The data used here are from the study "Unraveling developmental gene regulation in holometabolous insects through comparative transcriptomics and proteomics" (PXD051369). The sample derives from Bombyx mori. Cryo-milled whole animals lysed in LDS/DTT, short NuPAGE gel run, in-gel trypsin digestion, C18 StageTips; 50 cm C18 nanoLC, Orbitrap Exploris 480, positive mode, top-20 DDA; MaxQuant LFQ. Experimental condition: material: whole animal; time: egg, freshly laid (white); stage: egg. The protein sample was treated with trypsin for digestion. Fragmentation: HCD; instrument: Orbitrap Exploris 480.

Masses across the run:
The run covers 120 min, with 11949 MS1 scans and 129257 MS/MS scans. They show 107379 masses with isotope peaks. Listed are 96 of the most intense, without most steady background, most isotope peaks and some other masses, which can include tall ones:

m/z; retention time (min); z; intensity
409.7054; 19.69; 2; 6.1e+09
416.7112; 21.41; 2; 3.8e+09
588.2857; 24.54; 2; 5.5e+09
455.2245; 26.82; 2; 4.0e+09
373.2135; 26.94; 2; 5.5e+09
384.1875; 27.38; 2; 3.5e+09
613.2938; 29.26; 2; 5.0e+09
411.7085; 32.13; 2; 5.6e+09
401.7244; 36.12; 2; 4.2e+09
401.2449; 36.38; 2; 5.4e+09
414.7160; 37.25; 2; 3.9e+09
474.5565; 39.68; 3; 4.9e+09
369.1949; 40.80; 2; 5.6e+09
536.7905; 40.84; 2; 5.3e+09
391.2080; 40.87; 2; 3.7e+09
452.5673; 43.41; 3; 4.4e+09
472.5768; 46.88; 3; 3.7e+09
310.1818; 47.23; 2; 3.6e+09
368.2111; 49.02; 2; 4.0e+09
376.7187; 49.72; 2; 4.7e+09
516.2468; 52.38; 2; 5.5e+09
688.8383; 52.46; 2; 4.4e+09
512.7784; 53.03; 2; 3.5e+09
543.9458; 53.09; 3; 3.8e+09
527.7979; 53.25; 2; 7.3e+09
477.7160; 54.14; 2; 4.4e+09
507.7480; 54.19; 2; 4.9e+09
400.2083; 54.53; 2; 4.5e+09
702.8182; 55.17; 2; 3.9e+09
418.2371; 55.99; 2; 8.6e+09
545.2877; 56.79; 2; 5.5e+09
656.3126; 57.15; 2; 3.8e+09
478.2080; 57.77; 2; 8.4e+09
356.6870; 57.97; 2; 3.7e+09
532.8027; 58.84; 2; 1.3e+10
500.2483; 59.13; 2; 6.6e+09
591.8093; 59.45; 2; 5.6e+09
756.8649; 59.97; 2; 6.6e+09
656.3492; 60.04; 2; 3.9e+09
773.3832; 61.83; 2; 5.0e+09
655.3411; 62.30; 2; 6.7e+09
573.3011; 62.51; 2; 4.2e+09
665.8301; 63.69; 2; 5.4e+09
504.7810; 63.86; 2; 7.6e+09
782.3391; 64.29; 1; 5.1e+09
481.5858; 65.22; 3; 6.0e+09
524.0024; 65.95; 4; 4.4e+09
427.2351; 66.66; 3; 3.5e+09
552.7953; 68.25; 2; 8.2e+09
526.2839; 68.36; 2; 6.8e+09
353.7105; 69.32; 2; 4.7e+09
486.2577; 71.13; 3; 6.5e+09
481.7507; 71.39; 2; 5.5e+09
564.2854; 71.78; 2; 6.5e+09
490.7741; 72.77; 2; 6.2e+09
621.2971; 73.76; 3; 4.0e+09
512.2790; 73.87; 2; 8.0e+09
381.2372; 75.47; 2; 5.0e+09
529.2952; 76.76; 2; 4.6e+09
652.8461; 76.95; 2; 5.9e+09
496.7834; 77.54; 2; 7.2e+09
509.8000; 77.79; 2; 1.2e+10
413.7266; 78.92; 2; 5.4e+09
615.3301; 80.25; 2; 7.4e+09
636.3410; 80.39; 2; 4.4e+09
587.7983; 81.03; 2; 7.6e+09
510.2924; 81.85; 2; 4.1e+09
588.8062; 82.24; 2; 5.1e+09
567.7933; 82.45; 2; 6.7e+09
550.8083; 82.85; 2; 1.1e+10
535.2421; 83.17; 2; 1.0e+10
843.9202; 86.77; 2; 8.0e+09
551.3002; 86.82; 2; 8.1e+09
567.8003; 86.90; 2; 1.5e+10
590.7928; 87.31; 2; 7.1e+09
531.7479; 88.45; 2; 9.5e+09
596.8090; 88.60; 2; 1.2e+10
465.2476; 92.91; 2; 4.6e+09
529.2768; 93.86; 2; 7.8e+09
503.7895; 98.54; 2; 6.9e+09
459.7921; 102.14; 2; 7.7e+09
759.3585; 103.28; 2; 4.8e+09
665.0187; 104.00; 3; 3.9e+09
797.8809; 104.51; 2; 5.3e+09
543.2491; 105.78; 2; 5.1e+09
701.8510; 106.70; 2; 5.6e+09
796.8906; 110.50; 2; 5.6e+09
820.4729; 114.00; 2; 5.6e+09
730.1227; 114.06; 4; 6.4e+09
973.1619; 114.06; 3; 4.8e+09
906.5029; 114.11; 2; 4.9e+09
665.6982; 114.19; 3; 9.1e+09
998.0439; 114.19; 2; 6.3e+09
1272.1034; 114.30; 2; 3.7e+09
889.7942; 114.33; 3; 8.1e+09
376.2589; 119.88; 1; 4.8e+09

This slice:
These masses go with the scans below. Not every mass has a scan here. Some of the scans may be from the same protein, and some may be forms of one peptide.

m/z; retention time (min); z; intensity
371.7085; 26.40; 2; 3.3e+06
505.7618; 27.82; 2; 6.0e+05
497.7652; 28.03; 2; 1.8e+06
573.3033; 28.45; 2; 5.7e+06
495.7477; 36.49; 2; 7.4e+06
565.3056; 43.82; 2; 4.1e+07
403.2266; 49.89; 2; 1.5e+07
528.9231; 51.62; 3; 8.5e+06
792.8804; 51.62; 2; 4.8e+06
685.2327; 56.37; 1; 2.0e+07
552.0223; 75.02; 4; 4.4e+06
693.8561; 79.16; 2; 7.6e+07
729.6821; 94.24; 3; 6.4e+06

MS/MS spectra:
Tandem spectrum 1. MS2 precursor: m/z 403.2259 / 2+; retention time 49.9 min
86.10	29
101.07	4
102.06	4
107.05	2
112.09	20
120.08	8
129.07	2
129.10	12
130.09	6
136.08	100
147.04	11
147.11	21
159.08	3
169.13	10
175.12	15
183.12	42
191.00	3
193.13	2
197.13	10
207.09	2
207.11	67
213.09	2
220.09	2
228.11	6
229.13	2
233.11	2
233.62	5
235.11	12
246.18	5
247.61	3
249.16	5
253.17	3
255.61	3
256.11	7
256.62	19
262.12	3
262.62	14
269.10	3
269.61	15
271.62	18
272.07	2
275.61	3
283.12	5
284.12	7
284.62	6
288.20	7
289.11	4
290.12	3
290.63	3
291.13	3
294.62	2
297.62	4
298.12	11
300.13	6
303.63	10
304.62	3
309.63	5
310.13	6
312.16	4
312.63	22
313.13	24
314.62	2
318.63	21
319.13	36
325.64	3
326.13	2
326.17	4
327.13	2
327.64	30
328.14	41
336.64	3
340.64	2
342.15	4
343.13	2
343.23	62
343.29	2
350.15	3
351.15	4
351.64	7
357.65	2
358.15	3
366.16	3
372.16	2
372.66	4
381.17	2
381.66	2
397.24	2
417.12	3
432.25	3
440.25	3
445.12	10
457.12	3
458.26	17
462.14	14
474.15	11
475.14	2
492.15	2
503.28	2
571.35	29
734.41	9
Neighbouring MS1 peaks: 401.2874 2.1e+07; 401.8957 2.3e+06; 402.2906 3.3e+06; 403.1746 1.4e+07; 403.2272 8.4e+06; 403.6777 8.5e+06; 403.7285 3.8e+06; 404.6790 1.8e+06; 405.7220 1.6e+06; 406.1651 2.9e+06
Candidate: AYIDPVK - 99%
Protein: Stress-induced-phosphoprotein 1 (HOP, Q5CCL7)
Explained peaks: immonium Y at 136.08, a2 at 207.11, y3 at 343.23, y5 at 571.35, immonium L/I at 86.10, y1 at 147.11, y4 at 458.26, y1-18 at 129.10, b2 at 235.11, y6 at 734.41, y1-17 at 130.09, y2 at 246.18, internal IDP at 326.17, internal DPV at 312.16, y4-18 at 440.25

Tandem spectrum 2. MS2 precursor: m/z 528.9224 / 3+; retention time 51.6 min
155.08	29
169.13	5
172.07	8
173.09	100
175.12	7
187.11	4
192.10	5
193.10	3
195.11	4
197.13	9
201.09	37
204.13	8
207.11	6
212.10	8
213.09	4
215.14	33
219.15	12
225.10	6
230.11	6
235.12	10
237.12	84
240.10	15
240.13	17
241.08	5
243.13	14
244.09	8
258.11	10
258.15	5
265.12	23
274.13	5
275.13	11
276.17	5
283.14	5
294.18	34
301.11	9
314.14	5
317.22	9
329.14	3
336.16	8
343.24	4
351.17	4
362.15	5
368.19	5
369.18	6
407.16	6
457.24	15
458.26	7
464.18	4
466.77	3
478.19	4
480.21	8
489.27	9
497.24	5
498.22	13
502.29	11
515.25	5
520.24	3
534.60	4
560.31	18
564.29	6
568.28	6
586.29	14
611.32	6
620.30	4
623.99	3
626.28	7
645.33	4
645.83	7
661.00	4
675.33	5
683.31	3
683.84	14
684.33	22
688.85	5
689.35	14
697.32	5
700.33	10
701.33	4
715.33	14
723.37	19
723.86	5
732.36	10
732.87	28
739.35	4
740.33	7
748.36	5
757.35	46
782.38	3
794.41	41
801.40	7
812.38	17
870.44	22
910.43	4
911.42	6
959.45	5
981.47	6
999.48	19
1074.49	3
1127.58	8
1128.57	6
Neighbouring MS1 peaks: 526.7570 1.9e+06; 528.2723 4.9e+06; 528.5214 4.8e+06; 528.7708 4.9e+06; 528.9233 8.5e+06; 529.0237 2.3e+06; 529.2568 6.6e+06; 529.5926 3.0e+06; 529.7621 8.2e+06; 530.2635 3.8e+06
Candidate: AEQEKELGNEYFK - 99%
Protein: Stress-induced-phosphoprotein 1 (HOP, Q5CCL7)
Explained peaks: a2 at 173.09, y6 at 757.35, b2 at 201.09, y2 at 294.18, y11-17^2 at 684.33, y7 at 870.44, b9 at 999.48, y3 at 457.24, y11-18^2 at 683.84, b5 at 586.29, b6 at 715.33, y5 at 700.33, internal GNE at 301.11, y9 at 1127.58, y6-17 at 740.33, internal NEY at 407.16, b9-18 at 981.47, y9^2 at 564.29, b5-18 at 568.28, y2-18 at 276.17, y12-18^2 at 748.36, b6-18 at 697.32, internal EQEK at 515.25, y10-17^2 at 620.30, internal GNEY at 464.18, y5-17 at 683.31

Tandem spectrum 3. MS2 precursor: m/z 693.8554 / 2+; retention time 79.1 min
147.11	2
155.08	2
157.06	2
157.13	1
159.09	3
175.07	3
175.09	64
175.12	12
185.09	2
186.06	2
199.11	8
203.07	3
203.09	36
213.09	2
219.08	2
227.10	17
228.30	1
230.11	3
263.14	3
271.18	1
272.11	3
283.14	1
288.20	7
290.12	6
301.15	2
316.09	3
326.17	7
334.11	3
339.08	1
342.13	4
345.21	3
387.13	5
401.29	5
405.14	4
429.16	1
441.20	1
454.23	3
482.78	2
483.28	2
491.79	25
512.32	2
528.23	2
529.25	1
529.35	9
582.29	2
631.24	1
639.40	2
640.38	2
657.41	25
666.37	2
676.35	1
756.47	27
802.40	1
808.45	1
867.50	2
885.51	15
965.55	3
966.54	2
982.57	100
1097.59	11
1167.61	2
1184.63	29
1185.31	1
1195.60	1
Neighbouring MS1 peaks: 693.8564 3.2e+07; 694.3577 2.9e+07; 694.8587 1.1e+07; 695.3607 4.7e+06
Candidate: AMSDPEVQQILR - 99%
Protein: Stress-induced-phosphoprotein 1 (HOP, Q5CCL7)
Explained peaks: y8 at 982.57, a2 at 175.09, b2 at 203.09, y10 at 1184.63, y6 at 756.47, y8^2 at 491.79, y5 at 657.41, internal PE at 227.10, y7 at 885.51, y1 at 175.12, y9 at 1097.59, y4 at 529.35, internal PE-28 at 199.11, y2 at 288.20, internal PEV at 326.17, b3 at 290.12, b4-18 at 387.13, y3 at 401.29, b4 at 405.14, internal DPE at 342.13, internal MSD at 334.11, y8-17 at 965.55, b3-18 at 272.11, internal MSD-18 at 316.09, internal PEVQ at 454.23, internal SD-28 at 175.07, internal SD at 203.07, y8-17^2 at 483.28, y5-17 at 640.38, internal PEVQQ at 582.29, internal MS at 219.08, y8-18^2 at 482.78, internal DP-28 at 185.09, y10-17 at 1167.61, y7-18 at 867.50, internal DP at 213.09, y4-17 at 512.32, internal SDPE at 429.16, internal DPEV at 441.20, b6 at 631.24, y2-17 at 271.18

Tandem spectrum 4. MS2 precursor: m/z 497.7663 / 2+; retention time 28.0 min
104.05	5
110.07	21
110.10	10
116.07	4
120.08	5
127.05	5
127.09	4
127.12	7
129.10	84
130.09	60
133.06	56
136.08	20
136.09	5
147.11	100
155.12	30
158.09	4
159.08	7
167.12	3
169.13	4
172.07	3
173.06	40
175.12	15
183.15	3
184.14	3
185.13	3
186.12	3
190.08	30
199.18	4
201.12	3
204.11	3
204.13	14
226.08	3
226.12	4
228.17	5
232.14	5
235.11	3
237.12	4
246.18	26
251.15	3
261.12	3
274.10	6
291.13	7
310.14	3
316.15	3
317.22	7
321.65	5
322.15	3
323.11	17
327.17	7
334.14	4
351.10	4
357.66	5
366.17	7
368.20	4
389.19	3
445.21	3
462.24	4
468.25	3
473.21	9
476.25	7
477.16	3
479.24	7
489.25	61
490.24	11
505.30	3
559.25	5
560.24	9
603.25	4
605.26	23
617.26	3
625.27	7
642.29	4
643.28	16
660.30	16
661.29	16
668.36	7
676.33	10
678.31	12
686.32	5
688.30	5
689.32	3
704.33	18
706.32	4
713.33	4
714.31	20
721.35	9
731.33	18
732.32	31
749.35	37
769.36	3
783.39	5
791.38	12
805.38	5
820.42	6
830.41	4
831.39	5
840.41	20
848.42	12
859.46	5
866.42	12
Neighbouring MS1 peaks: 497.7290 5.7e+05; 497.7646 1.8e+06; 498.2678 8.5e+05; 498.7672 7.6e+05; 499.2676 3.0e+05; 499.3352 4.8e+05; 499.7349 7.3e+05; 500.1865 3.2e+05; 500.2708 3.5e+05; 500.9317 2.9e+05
Candidate: (+26)-KGDYSTAVK - 90%
Protein: Stress-induced-phosphoprotein 1 (HOP, Q5CCL7)
Explained peaks: y1 at 147.11, y1-18 at 129.10, precursor-17^2 at 489.25, y1-17 at 130.09, internal GD at 173.06, b7 at 749.35, b7-17 at 732.32, b1 at 155.12, y2 at 246.18, immonium Y at 136.08, y8 at 840.41, b7-18 at 731.33, b6-18 at 660.30, b6-17 at 661.29, b8 at 848.42, b6 at 678.31, b4 at 490.24, b5-17 at 560.24, b4-17 at 473.21, a7 at 721.35, a1 at 127.12, y3 at 317.22, b7-18^2 at 366.17, y6 at 668.36, b3 at 327.17, a8 at 820.42, b5-18 at 559.25, y7 at 783.39, y2-18 at 228.17, b8-17 at 831.39, a4 at 462.24, b8-18 at 830.41, b3-17 at 310.14, y4-17^2 at 201.12, a2 at 184.14, y5 at 505.30

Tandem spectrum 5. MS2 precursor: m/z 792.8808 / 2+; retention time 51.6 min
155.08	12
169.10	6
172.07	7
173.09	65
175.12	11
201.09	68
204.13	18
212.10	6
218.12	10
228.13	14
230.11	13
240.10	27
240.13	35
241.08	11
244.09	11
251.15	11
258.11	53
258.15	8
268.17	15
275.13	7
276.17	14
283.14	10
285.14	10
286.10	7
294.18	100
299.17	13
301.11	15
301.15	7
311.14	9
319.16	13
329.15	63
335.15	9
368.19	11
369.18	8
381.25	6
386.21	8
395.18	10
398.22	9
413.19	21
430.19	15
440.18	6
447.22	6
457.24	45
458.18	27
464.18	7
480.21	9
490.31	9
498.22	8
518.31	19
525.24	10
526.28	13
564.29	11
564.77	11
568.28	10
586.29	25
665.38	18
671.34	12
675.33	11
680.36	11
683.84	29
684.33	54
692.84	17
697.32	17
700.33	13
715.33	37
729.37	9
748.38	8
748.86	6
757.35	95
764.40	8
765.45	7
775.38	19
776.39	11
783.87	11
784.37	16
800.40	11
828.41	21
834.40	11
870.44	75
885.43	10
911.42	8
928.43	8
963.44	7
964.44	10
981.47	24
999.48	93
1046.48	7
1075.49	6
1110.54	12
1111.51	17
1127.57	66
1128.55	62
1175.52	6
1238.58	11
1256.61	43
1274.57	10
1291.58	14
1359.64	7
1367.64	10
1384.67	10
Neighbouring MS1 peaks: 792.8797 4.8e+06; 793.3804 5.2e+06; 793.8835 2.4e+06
Same neutral mass as scan 2, in a different charge state and at about the same time. Recurring here: scan 2's b9, y2, y3, y5, y6, y7, y9 and y9^2.
Candidate: AEQEKELGNEYFK - 99%
Protein: Stress-induced-phosphoprotein 1 (HOP, Q5CCL7)
Explained peaks: y2 at 294.18, y6 at 757.35, b9 at 999.48, y7 at 870.44, b2 at 201.09, y9 at 1127.57, a2 at 173.09, b3 at 329.15, y11-17^2 at 684.33, internal EQ at 258.11, y3 at 457.24, y10 at 1256.61, b6 at 715.33, internal EK-18 at 240.13, y11-18^2 at 683.84, internal EQ-18 at 240.10, b5 at 586.29, b9-18 at 981.47, b7 at 828.41, y11^2 at 692.84, b6-18 at 697.32, precursor-17^2 at 784.37, internal GNE at 301.11, b11 at 1291.58, y2-18 at 276.17, y5 at 700.33, internal EQ-28 at 230.11, y9-17 at 1110.54, internal QEK-18 at 368.19, internal NE at 244.09, precursor-18^2 at 783.87, y9^2 at 564.29, y11-17 at 1367.64, b8 at 885.43, y11 at 1384.67, b5-18 at 568.28, b3-18 at 311.14, internal EK at 258.15, internal QEK at 386.21, internal GNEY at 464.18, internal GN at 172.07, a3 at 301.15, b4-18 at 440.18, y12-17^2 at 748.86

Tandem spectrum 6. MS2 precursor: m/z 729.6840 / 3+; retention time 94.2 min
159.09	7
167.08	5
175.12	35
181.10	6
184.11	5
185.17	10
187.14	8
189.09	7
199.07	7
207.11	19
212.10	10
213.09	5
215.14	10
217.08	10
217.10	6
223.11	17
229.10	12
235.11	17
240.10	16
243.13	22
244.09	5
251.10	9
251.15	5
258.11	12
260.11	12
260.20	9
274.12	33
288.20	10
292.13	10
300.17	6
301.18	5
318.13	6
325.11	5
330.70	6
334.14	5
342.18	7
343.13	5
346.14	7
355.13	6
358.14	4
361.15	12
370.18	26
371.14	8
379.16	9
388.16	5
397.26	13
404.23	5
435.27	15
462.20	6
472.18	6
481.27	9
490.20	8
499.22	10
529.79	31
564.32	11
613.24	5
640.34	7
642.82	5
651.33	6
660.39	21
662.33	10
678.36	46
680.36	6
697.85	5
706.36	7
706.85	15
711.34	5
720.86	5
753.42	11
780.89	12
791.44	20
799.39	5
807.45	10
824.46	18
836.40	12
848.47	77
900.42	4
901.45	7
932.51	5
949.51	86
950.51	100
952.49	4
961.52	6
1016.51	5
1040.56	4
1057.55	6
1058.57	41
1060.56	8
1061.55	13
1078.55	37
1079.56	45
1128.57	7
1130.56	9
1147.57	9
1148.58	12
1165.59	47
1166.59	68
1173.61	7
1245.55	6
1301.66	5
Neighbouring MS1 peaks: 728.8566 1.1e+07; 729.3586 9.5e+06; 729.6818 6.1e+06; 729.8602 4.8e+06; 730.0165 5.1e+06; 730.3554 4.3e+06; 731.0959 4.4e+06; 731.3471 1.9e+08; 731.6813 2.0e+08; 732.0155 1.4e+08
Candidate: C(pyrocam)ILEQMQQDPHALQDHLK - 60%
Protein: Stress-induced-phosphoprotein 1 (HOP, Q5CCL7), if the peptide is right
Explained peaks: y9 at 1058.57, y9^2 at 529.79, b3 at 370.18, y7 at 824.46, y12-17^2 at 706.85, y3 at 397.26, y13^2 at 780.89, a2 at 229.10, y14-17^2 at 836.40, y6 at 753.42, internal PHALQD at 662.33, b4 at 499.22, y2 at 260.20, y8^2 at 481.27, y10 at 1173.61, y12-18^2 at 706.36, y5 at 640.34, a3 at 342.18, y11^2 at 651.33, y8 at 961.52, y11-17^2 at 642.82, internal QMQ at 388.16, y11 at 1301.66, y9-18 at 1040.56, y15-18^2 at 900.42

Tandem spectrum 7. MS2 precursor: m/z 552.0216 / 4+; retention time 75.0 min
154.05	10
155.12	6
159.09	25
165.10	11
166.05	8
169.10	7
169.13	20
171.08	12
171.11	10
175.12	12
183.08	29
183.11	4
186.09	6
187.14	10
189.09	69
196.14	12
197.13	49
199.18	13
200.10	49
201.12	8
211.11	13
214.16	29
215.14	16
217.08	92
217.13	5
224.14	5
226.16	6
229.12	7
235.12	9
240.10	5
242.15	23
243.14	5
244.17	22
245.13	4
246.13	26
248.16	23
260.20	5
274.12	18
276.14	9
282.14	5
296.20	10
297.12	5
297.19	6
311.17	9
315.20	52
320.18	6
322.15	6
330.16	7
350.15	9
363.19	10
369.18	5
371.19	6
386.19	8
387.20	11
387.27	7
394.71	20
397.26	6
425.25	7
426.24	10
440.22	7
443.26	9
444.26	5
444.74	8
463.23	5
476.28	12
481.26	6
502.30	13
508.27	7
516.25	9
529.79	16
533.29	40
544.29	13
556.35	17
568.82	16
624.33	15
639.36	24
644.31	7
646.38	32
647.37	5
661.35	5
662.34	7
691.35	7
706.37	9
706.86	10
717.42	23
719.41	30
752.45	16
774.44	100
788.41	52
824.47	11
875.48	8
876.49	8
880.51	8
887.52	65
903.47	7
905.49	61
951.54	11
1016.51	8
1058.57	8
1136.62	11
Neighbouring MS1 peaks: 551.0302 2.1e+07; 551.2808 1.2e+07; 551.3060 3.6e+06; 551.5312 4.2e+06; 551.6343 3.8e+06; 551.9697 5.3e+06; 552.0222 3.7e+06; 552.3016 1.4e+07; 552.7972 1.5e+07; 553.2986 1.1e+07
Candidate: C(cam)ILEQMQQDPHALQDHLK with an M+1 precursor - 90%
Protein: Stress-induced-phosphoprotein 1 (HOP, Q5CCL7)
Explained peaks: a2 at 246.13, b2 at 274.12, y9^2 at 529.79, y7 at 824.47, b3 at 387.20, b4 at 516.25, y9 at 1058.57, b5 at 644.31, y8^2 at 481.26, y3 at 397.26, y2 at 260.20

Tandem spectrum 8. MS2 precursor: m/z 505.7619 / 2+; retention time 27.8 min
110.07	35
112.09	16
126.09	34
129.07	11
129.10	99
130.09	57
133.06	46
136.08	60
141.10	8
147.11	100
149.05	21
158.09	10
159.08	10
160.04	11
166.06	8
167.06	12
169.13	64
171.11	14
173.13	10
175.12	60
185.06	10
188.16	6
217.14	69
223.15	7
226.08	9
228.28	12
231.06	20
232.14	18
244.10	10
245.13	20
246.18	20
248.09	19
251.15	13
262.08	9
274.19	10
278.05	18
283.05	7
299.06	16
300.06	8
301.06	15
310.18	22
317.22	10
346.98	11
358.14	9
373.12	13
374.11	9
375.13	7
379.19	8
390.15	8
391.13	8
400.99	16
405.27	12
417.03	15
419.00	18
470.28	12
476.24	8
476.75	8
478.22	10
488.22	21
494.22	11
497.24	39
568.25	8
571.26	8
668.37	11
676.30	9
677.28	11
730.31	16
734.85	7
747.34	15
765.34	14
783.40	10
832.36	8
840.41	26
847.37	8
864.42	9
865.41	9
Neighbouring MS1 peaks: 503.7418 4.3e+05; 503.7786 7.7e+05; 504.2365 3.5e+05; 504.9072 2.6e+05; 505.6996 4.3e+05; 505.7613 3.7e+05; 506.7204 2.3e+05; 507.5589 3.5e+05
Against scan 4, the neutral mass is about 15.99 Da heavier. Recurring here: scan 4's y1, y2, y3, y6, y7 and y8. Shifted by that mass: scan 4's b1 to 171.11, b7 to 765.34, b8 to 864.42.
Candidate: (ac)-KGDYSTAVK - 90%
Protein: Stress-induced-phosphoprotein 1 (HOP, Q5CCL7)
Explained peaks: y1 at 147.11, y1-18 at 129.10, immonium Y at 136.08, y1-17 at 130.09, precursor-17^2 at 497.24, y8 at 840.41, b4-18 at 488.22, y2 at 246.18, b7-18 at 747.34, b1 at 171.11, b7 at 765.34, y6 at 668.37, b6-17 at 677.28, y3 at 317.22, y7 at 783.40, b8 at 864.42, b6-18 at 676.30

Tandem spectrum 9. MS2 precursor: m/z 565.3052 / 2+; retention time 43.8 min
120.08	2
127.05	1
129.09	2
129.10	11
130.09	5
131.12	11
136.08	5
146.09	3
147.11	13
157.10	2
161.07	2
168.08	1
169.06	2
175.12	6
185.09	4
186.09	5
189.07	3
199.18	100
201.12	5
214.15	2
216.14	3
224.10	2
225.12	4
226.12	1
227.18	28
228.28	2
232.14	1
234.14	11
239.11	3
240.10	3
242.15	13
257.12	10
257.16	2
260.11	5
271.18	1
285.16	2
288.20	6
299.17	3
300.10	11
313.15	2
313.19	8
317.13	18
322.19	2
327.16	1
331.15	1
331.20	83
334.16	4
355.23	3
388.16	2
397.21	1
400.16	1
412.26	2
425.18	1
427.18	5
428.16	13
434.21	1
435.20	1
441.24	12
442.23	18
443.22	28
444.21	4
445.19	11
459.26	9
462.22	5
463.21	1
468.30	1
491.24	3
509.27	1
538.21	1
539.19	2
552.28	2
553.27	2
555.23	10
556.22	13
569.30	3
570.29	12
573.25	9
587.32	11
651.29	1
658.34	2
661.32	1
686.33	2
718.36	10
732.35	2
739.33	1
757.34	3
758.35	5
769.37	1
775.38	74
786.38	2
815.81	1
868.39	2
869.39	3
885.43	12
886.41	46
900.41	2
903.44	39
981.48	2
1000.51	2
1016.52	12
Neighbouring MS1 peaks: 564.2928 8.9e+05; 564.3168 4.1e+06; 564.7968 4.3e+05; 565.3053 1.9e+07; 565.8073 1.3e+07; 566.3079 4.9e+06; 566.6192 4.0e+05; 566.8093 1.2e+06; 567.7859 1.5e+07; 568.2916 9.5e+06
Candidate: ILQGMQQPSK - 99%
Protein: Stress-induced-phosphoprotein 1 (HOP, Q5CCL7)
Explained peaks: a2 at 199.18, y3 at 331.20, y7 at 775.38, y8-17 at 886.41, y8 at 903.44, y8-18^2 at 443.22, b2 at 227.18, internal QGM at 317.13, y4-17 at 442.23, y1 at 147.11, internal LQ at 242.15, y4-18 at 441.24, y9 at 1016.52, y8-18 at 885.43, y5-17 at 570.29, internal QGMQ at 445.19, y2 at 234.14, y1-18 at 129.10, y5 at 587.32, y6 at 718.36, internal QQ at 257.12, y4 at 459.26, y3-18 at 313.19, internal MQ at 260.11, internal QG at 186.09, y1-17 at 130.09, y7-17 at 758.35, internal PS at 185.09, b3 at 355.23, internal LQG at 299.17, y5-18 at 569.30, y2-18 at 216.14, internal GM at 189.07, internal MQQ at 388.16, b4 at 412.26, y5-18^2 at 285.16, internal QPS at 313.15, internal PS-28 at 157.10, internal LQ-28 at 214.15, internal GM-28 at 161.07, internal QP at 226.12

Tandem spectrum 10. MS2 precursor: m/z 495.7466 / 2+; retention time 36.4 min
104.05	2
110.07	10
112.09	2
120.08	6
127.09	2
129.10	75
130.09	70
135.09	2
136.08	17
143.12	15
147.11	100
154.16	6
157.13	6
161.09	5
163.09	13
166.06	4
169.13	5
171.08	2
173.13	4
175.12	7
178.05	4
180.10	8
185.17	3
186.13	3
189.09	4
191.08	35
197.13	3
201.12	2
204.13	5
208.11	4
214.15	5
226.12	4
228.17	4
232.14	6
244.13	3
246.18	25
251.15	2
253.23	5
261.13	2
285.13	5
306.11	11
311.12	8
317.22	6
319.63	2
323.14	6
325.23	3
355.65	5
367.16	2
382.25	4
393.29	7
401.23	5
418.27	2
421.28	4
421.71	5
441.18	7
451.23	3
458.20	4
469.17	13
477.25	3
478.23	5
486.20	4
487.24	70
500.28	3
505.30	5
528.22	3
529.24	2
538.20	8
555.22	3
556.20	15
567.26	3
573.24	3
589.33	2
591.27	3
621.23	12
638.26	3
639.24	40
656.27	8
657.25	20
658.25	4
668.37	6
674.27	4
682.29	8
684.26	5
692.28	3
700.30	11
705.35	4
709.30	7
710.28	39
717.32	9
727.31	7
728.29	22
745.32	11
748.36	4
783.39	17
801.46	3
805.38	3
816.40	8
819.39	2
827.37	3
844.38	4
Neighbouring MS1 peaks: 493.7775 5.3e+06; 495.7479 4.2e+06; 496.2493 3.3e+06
Relative to scan 4, this peptide measures about 4.04 Da lighter. The peaks in common include that scan's y1, y2, y3, y5 and y6. Moved by the same mass: scan 4's b3 to 323.14, b4 to 486.20, b6 to 674.27, b7 to 745.32, b8 to 844.38.
Candidate: KGDYSTAVK with a sodium ion in place of a proton (+21.982 Da); the site is not settled - 90%
Protein: Stress-induced-phosphoprotein 1 (HOP, Q5CCL7)
Explained peaks: y1 at 147.11, y1-18 at 129.10, precursor-17^2 at 487.24, y1-17 at 130.09, y2 at 246.18, b7-17 at 728.29, b6-17 at 657.25, immonium Y at 136.08, b5-17 at 556.20, b4-17 at 469.17, b3-17 at 306.11, b7 at 745.32, a7 at 717.32, b6-18 at 656.27, a8 at 816.40, b7-18 at 727.31, y6 at 668.37, b3 at 323.14, y3 at 317.22, y4-17 at 401.23, y5 at 505.30, internal ST-28 at 161.09, b6 at 674.27, y2-18 at 228.17, a4 at 458.20, b4 at 486.20, b8 at 844.38, internal ST at 189.09, b5 at 573.24, b5-18 at 555.22, b8-17 at 827.37, b2 at 186.13, y7 at 805.38, internal ST-18 at 171.08, y4-17^2 at 201.12, y4 at 418.27

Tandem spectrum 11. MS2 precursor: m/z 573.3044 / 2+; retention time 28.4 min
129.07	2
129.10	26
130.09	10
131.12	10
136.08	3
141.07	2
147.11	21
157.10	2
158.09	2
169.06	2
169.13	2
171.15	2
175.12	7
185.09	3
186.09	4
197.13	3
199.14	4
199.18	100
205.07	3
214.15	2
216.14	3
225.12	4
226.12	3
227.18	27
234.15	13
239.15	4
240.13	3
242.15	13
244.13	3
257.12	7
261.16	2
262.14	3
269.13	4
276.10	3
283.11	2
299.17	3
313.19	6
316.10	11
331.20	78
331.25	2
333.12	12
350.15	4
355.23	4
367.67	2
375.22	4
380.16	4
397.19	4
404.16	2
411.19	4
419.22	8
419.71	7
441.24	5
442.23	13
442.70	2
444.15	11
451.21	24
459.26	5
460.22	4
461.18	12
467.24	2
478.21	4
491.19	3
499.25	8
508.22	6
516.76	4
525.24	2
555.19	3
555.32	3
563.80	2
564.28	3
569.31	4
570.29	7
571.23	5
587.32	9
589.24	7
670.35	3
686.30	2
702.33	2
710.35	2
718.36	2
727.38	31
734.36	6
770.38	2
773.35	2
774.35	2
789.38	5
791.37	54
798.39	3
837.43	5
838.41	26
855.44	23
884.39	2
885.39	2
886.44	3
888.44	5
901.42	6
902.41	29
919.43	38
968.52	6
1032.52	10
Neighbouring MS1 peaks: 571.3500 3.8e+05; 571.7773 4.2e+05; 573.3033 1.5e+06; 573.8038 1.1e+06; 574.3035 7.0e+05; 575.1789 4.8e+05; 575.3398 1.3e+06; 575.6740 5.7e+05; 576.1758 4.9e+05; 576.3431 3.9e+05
Compared with scan 9, the neutral mass is about 16.00 Da heavier. The peaks in common include that scan's b2, b3, y1, y2, y3, y4 and y5. Shifted by that mass: scan 9's y6 to 734.36, y7 to 791.37, y8 to 919.43, y9 to 1032.52.
Candidate: ILQGM(ox)QQPSK - 99%
Protein: Stress-induced-phosphoprotein 1 (HOP, Q5CCL7)
Explained peaks: a2 at 199.18, y3 at 331.20, y7 at 791.37, y8 at 919.43, y7-64 at 727.38, y8-17 at 902.41, b2 at 227.18, y1-18 at 129.10, y8-18^2 at 451.21, y8-64 at 855.44, y1 at 147.11, y4-17 at 442.23, internal LQ at 242.15, y2 at 234.15, internal QGM(ox)Q at 461.18, internal QGM(ox) at 333.12, y1-17 at 130.09, y9 at 1032.52, y5 at 587.32, internal QQ at 257.12, y5-17 at 570.29, y8-18 at 901.42, y6 at 734.36, y9-64 at 968.52, y3-18 at 313.19, y4-18 at 441.24, y4 at 459.26, internal QG at 186.09, y9^2 at 516.76, b3 at 355.23, y8^2 at 460.22, y5-18 at 569.31, internal PS at 185.09, internal QP at 226.12, internal GM(ox) at 205.07, internal M(ox)Q at 276.10, y2-18 at 216.14, b7-17 at 798.39, internal LQG at 299.17, y6-64 at 670.35, internal M(ox)QQ at 404.16, internal PS-28 at 157.10, y7-17 at 774.35, internal LQ-28 at 214.15, y7-18 at 773.35, internal QG-28 at 158.09, y6^2 at 367.67

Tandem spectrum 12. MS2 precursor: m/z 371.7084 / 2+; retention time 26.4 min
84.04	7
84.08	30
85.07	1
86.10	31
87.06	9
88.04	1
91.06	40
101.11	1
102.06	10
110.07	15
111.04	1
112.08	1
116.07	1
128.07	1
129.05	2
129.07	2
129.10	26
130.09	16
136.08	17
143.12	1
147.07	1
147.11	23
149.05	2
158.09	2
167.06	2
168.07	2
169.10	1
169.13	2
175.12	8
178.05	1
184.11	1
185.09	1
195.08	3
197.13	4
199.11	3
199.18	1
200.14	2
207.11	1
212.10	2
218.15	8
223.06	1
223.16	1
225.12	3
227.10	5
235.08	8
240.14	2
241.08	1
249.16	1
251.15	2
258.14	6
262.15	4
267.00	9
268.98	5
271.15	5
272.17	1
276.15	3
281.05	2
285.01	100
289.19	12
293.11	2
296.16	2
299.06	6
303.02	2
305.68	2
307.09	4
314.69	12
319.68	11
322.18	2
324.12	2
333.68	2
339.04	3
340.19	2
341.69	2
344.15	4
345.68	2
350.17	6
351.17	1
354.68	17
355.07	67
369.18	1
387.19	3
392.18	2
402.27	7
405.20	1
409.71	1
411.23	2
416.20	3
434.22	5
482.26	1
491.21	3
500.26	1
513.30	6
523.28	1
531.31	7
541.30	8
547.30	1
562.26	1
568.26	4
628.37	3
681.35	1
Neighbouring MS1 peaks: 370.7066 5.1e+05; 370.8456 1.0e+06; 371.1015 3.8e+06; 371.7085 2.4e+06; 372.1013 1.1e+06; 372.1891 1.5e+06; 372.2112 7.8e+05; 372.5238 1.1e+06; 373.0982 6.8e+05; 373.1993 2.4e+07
Candidate: NPEIAAK - 99%
Protein: Stress-induced-phosphoprotein 1 (HOP, Q5CCL7)
Explained peaks: immonium L/I at 86.10, immonium K-17 at 84.08, y1-18 at 129.10, y1 at 147.11, y1-17 at 130.09, y6^2 at 314.69, y3 at 289.19, immonium E at 102.06, a1 at 87.06, y2 at 218.15, immonium E-18 at 84.04, y5 at 531.31, y4 at 402.27, y5-18 at 513.30, y6 at 628.37, b2-17 at 195.08, internal PEIA at 411.23, y6-18^2 at 305.68, internal PEI at 340.19, y2-18 at 200.14, b3-17 at 324.12, b2 at 212.10, a2 at 184.11, immonium K at 101.11, internal PEIAA at 482.26

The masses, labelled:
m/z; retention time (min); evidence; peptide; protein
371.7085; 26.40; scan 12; NPEIAAK; HOP
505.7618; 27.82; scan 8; (ac)-KGDYSTAVK; HOP
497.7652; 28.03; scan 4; (+26)-KGDYSTAVK; HOP
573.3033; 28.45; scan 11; ILQGM(ox)QQPSK; HOP
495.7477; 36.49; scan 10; KGDYSTAVK with a sodium ion in place of a proton (+21.982 Da) (unlocalised); HOP
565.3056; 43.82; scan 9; ILQGMQQPSK; HOP
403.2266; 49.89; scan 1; AYIDPVK; HOP
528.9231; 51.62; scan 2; AEQEKELGNEYFK; HOP
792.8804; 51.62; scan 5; AEQEKELGNEYFK; HOP
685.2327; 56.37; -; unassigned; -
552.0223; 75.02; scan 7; C(cam)ILEQMQQDPHALQDHLK with an M+1 precursor; HOP
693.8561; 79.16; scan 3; AMSDPEVQQILR; HOP
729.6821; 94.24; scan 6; C(pyrocam)ILEQMQQDPHALQDHLK (uncertain); HOP, if the peptide is right

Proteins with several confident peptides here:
- Scans 1, 2, 3, 4, 5, 7, 8, 9, 10, 11 and 12: 7 peptides of Stress-induced-phosphoprotein 1 (HOP, Q5CCL7). These scans cover residues 354-382, 438-447, 487-498 and 504-528 of its 541 residues. Scan 6 may belong here too.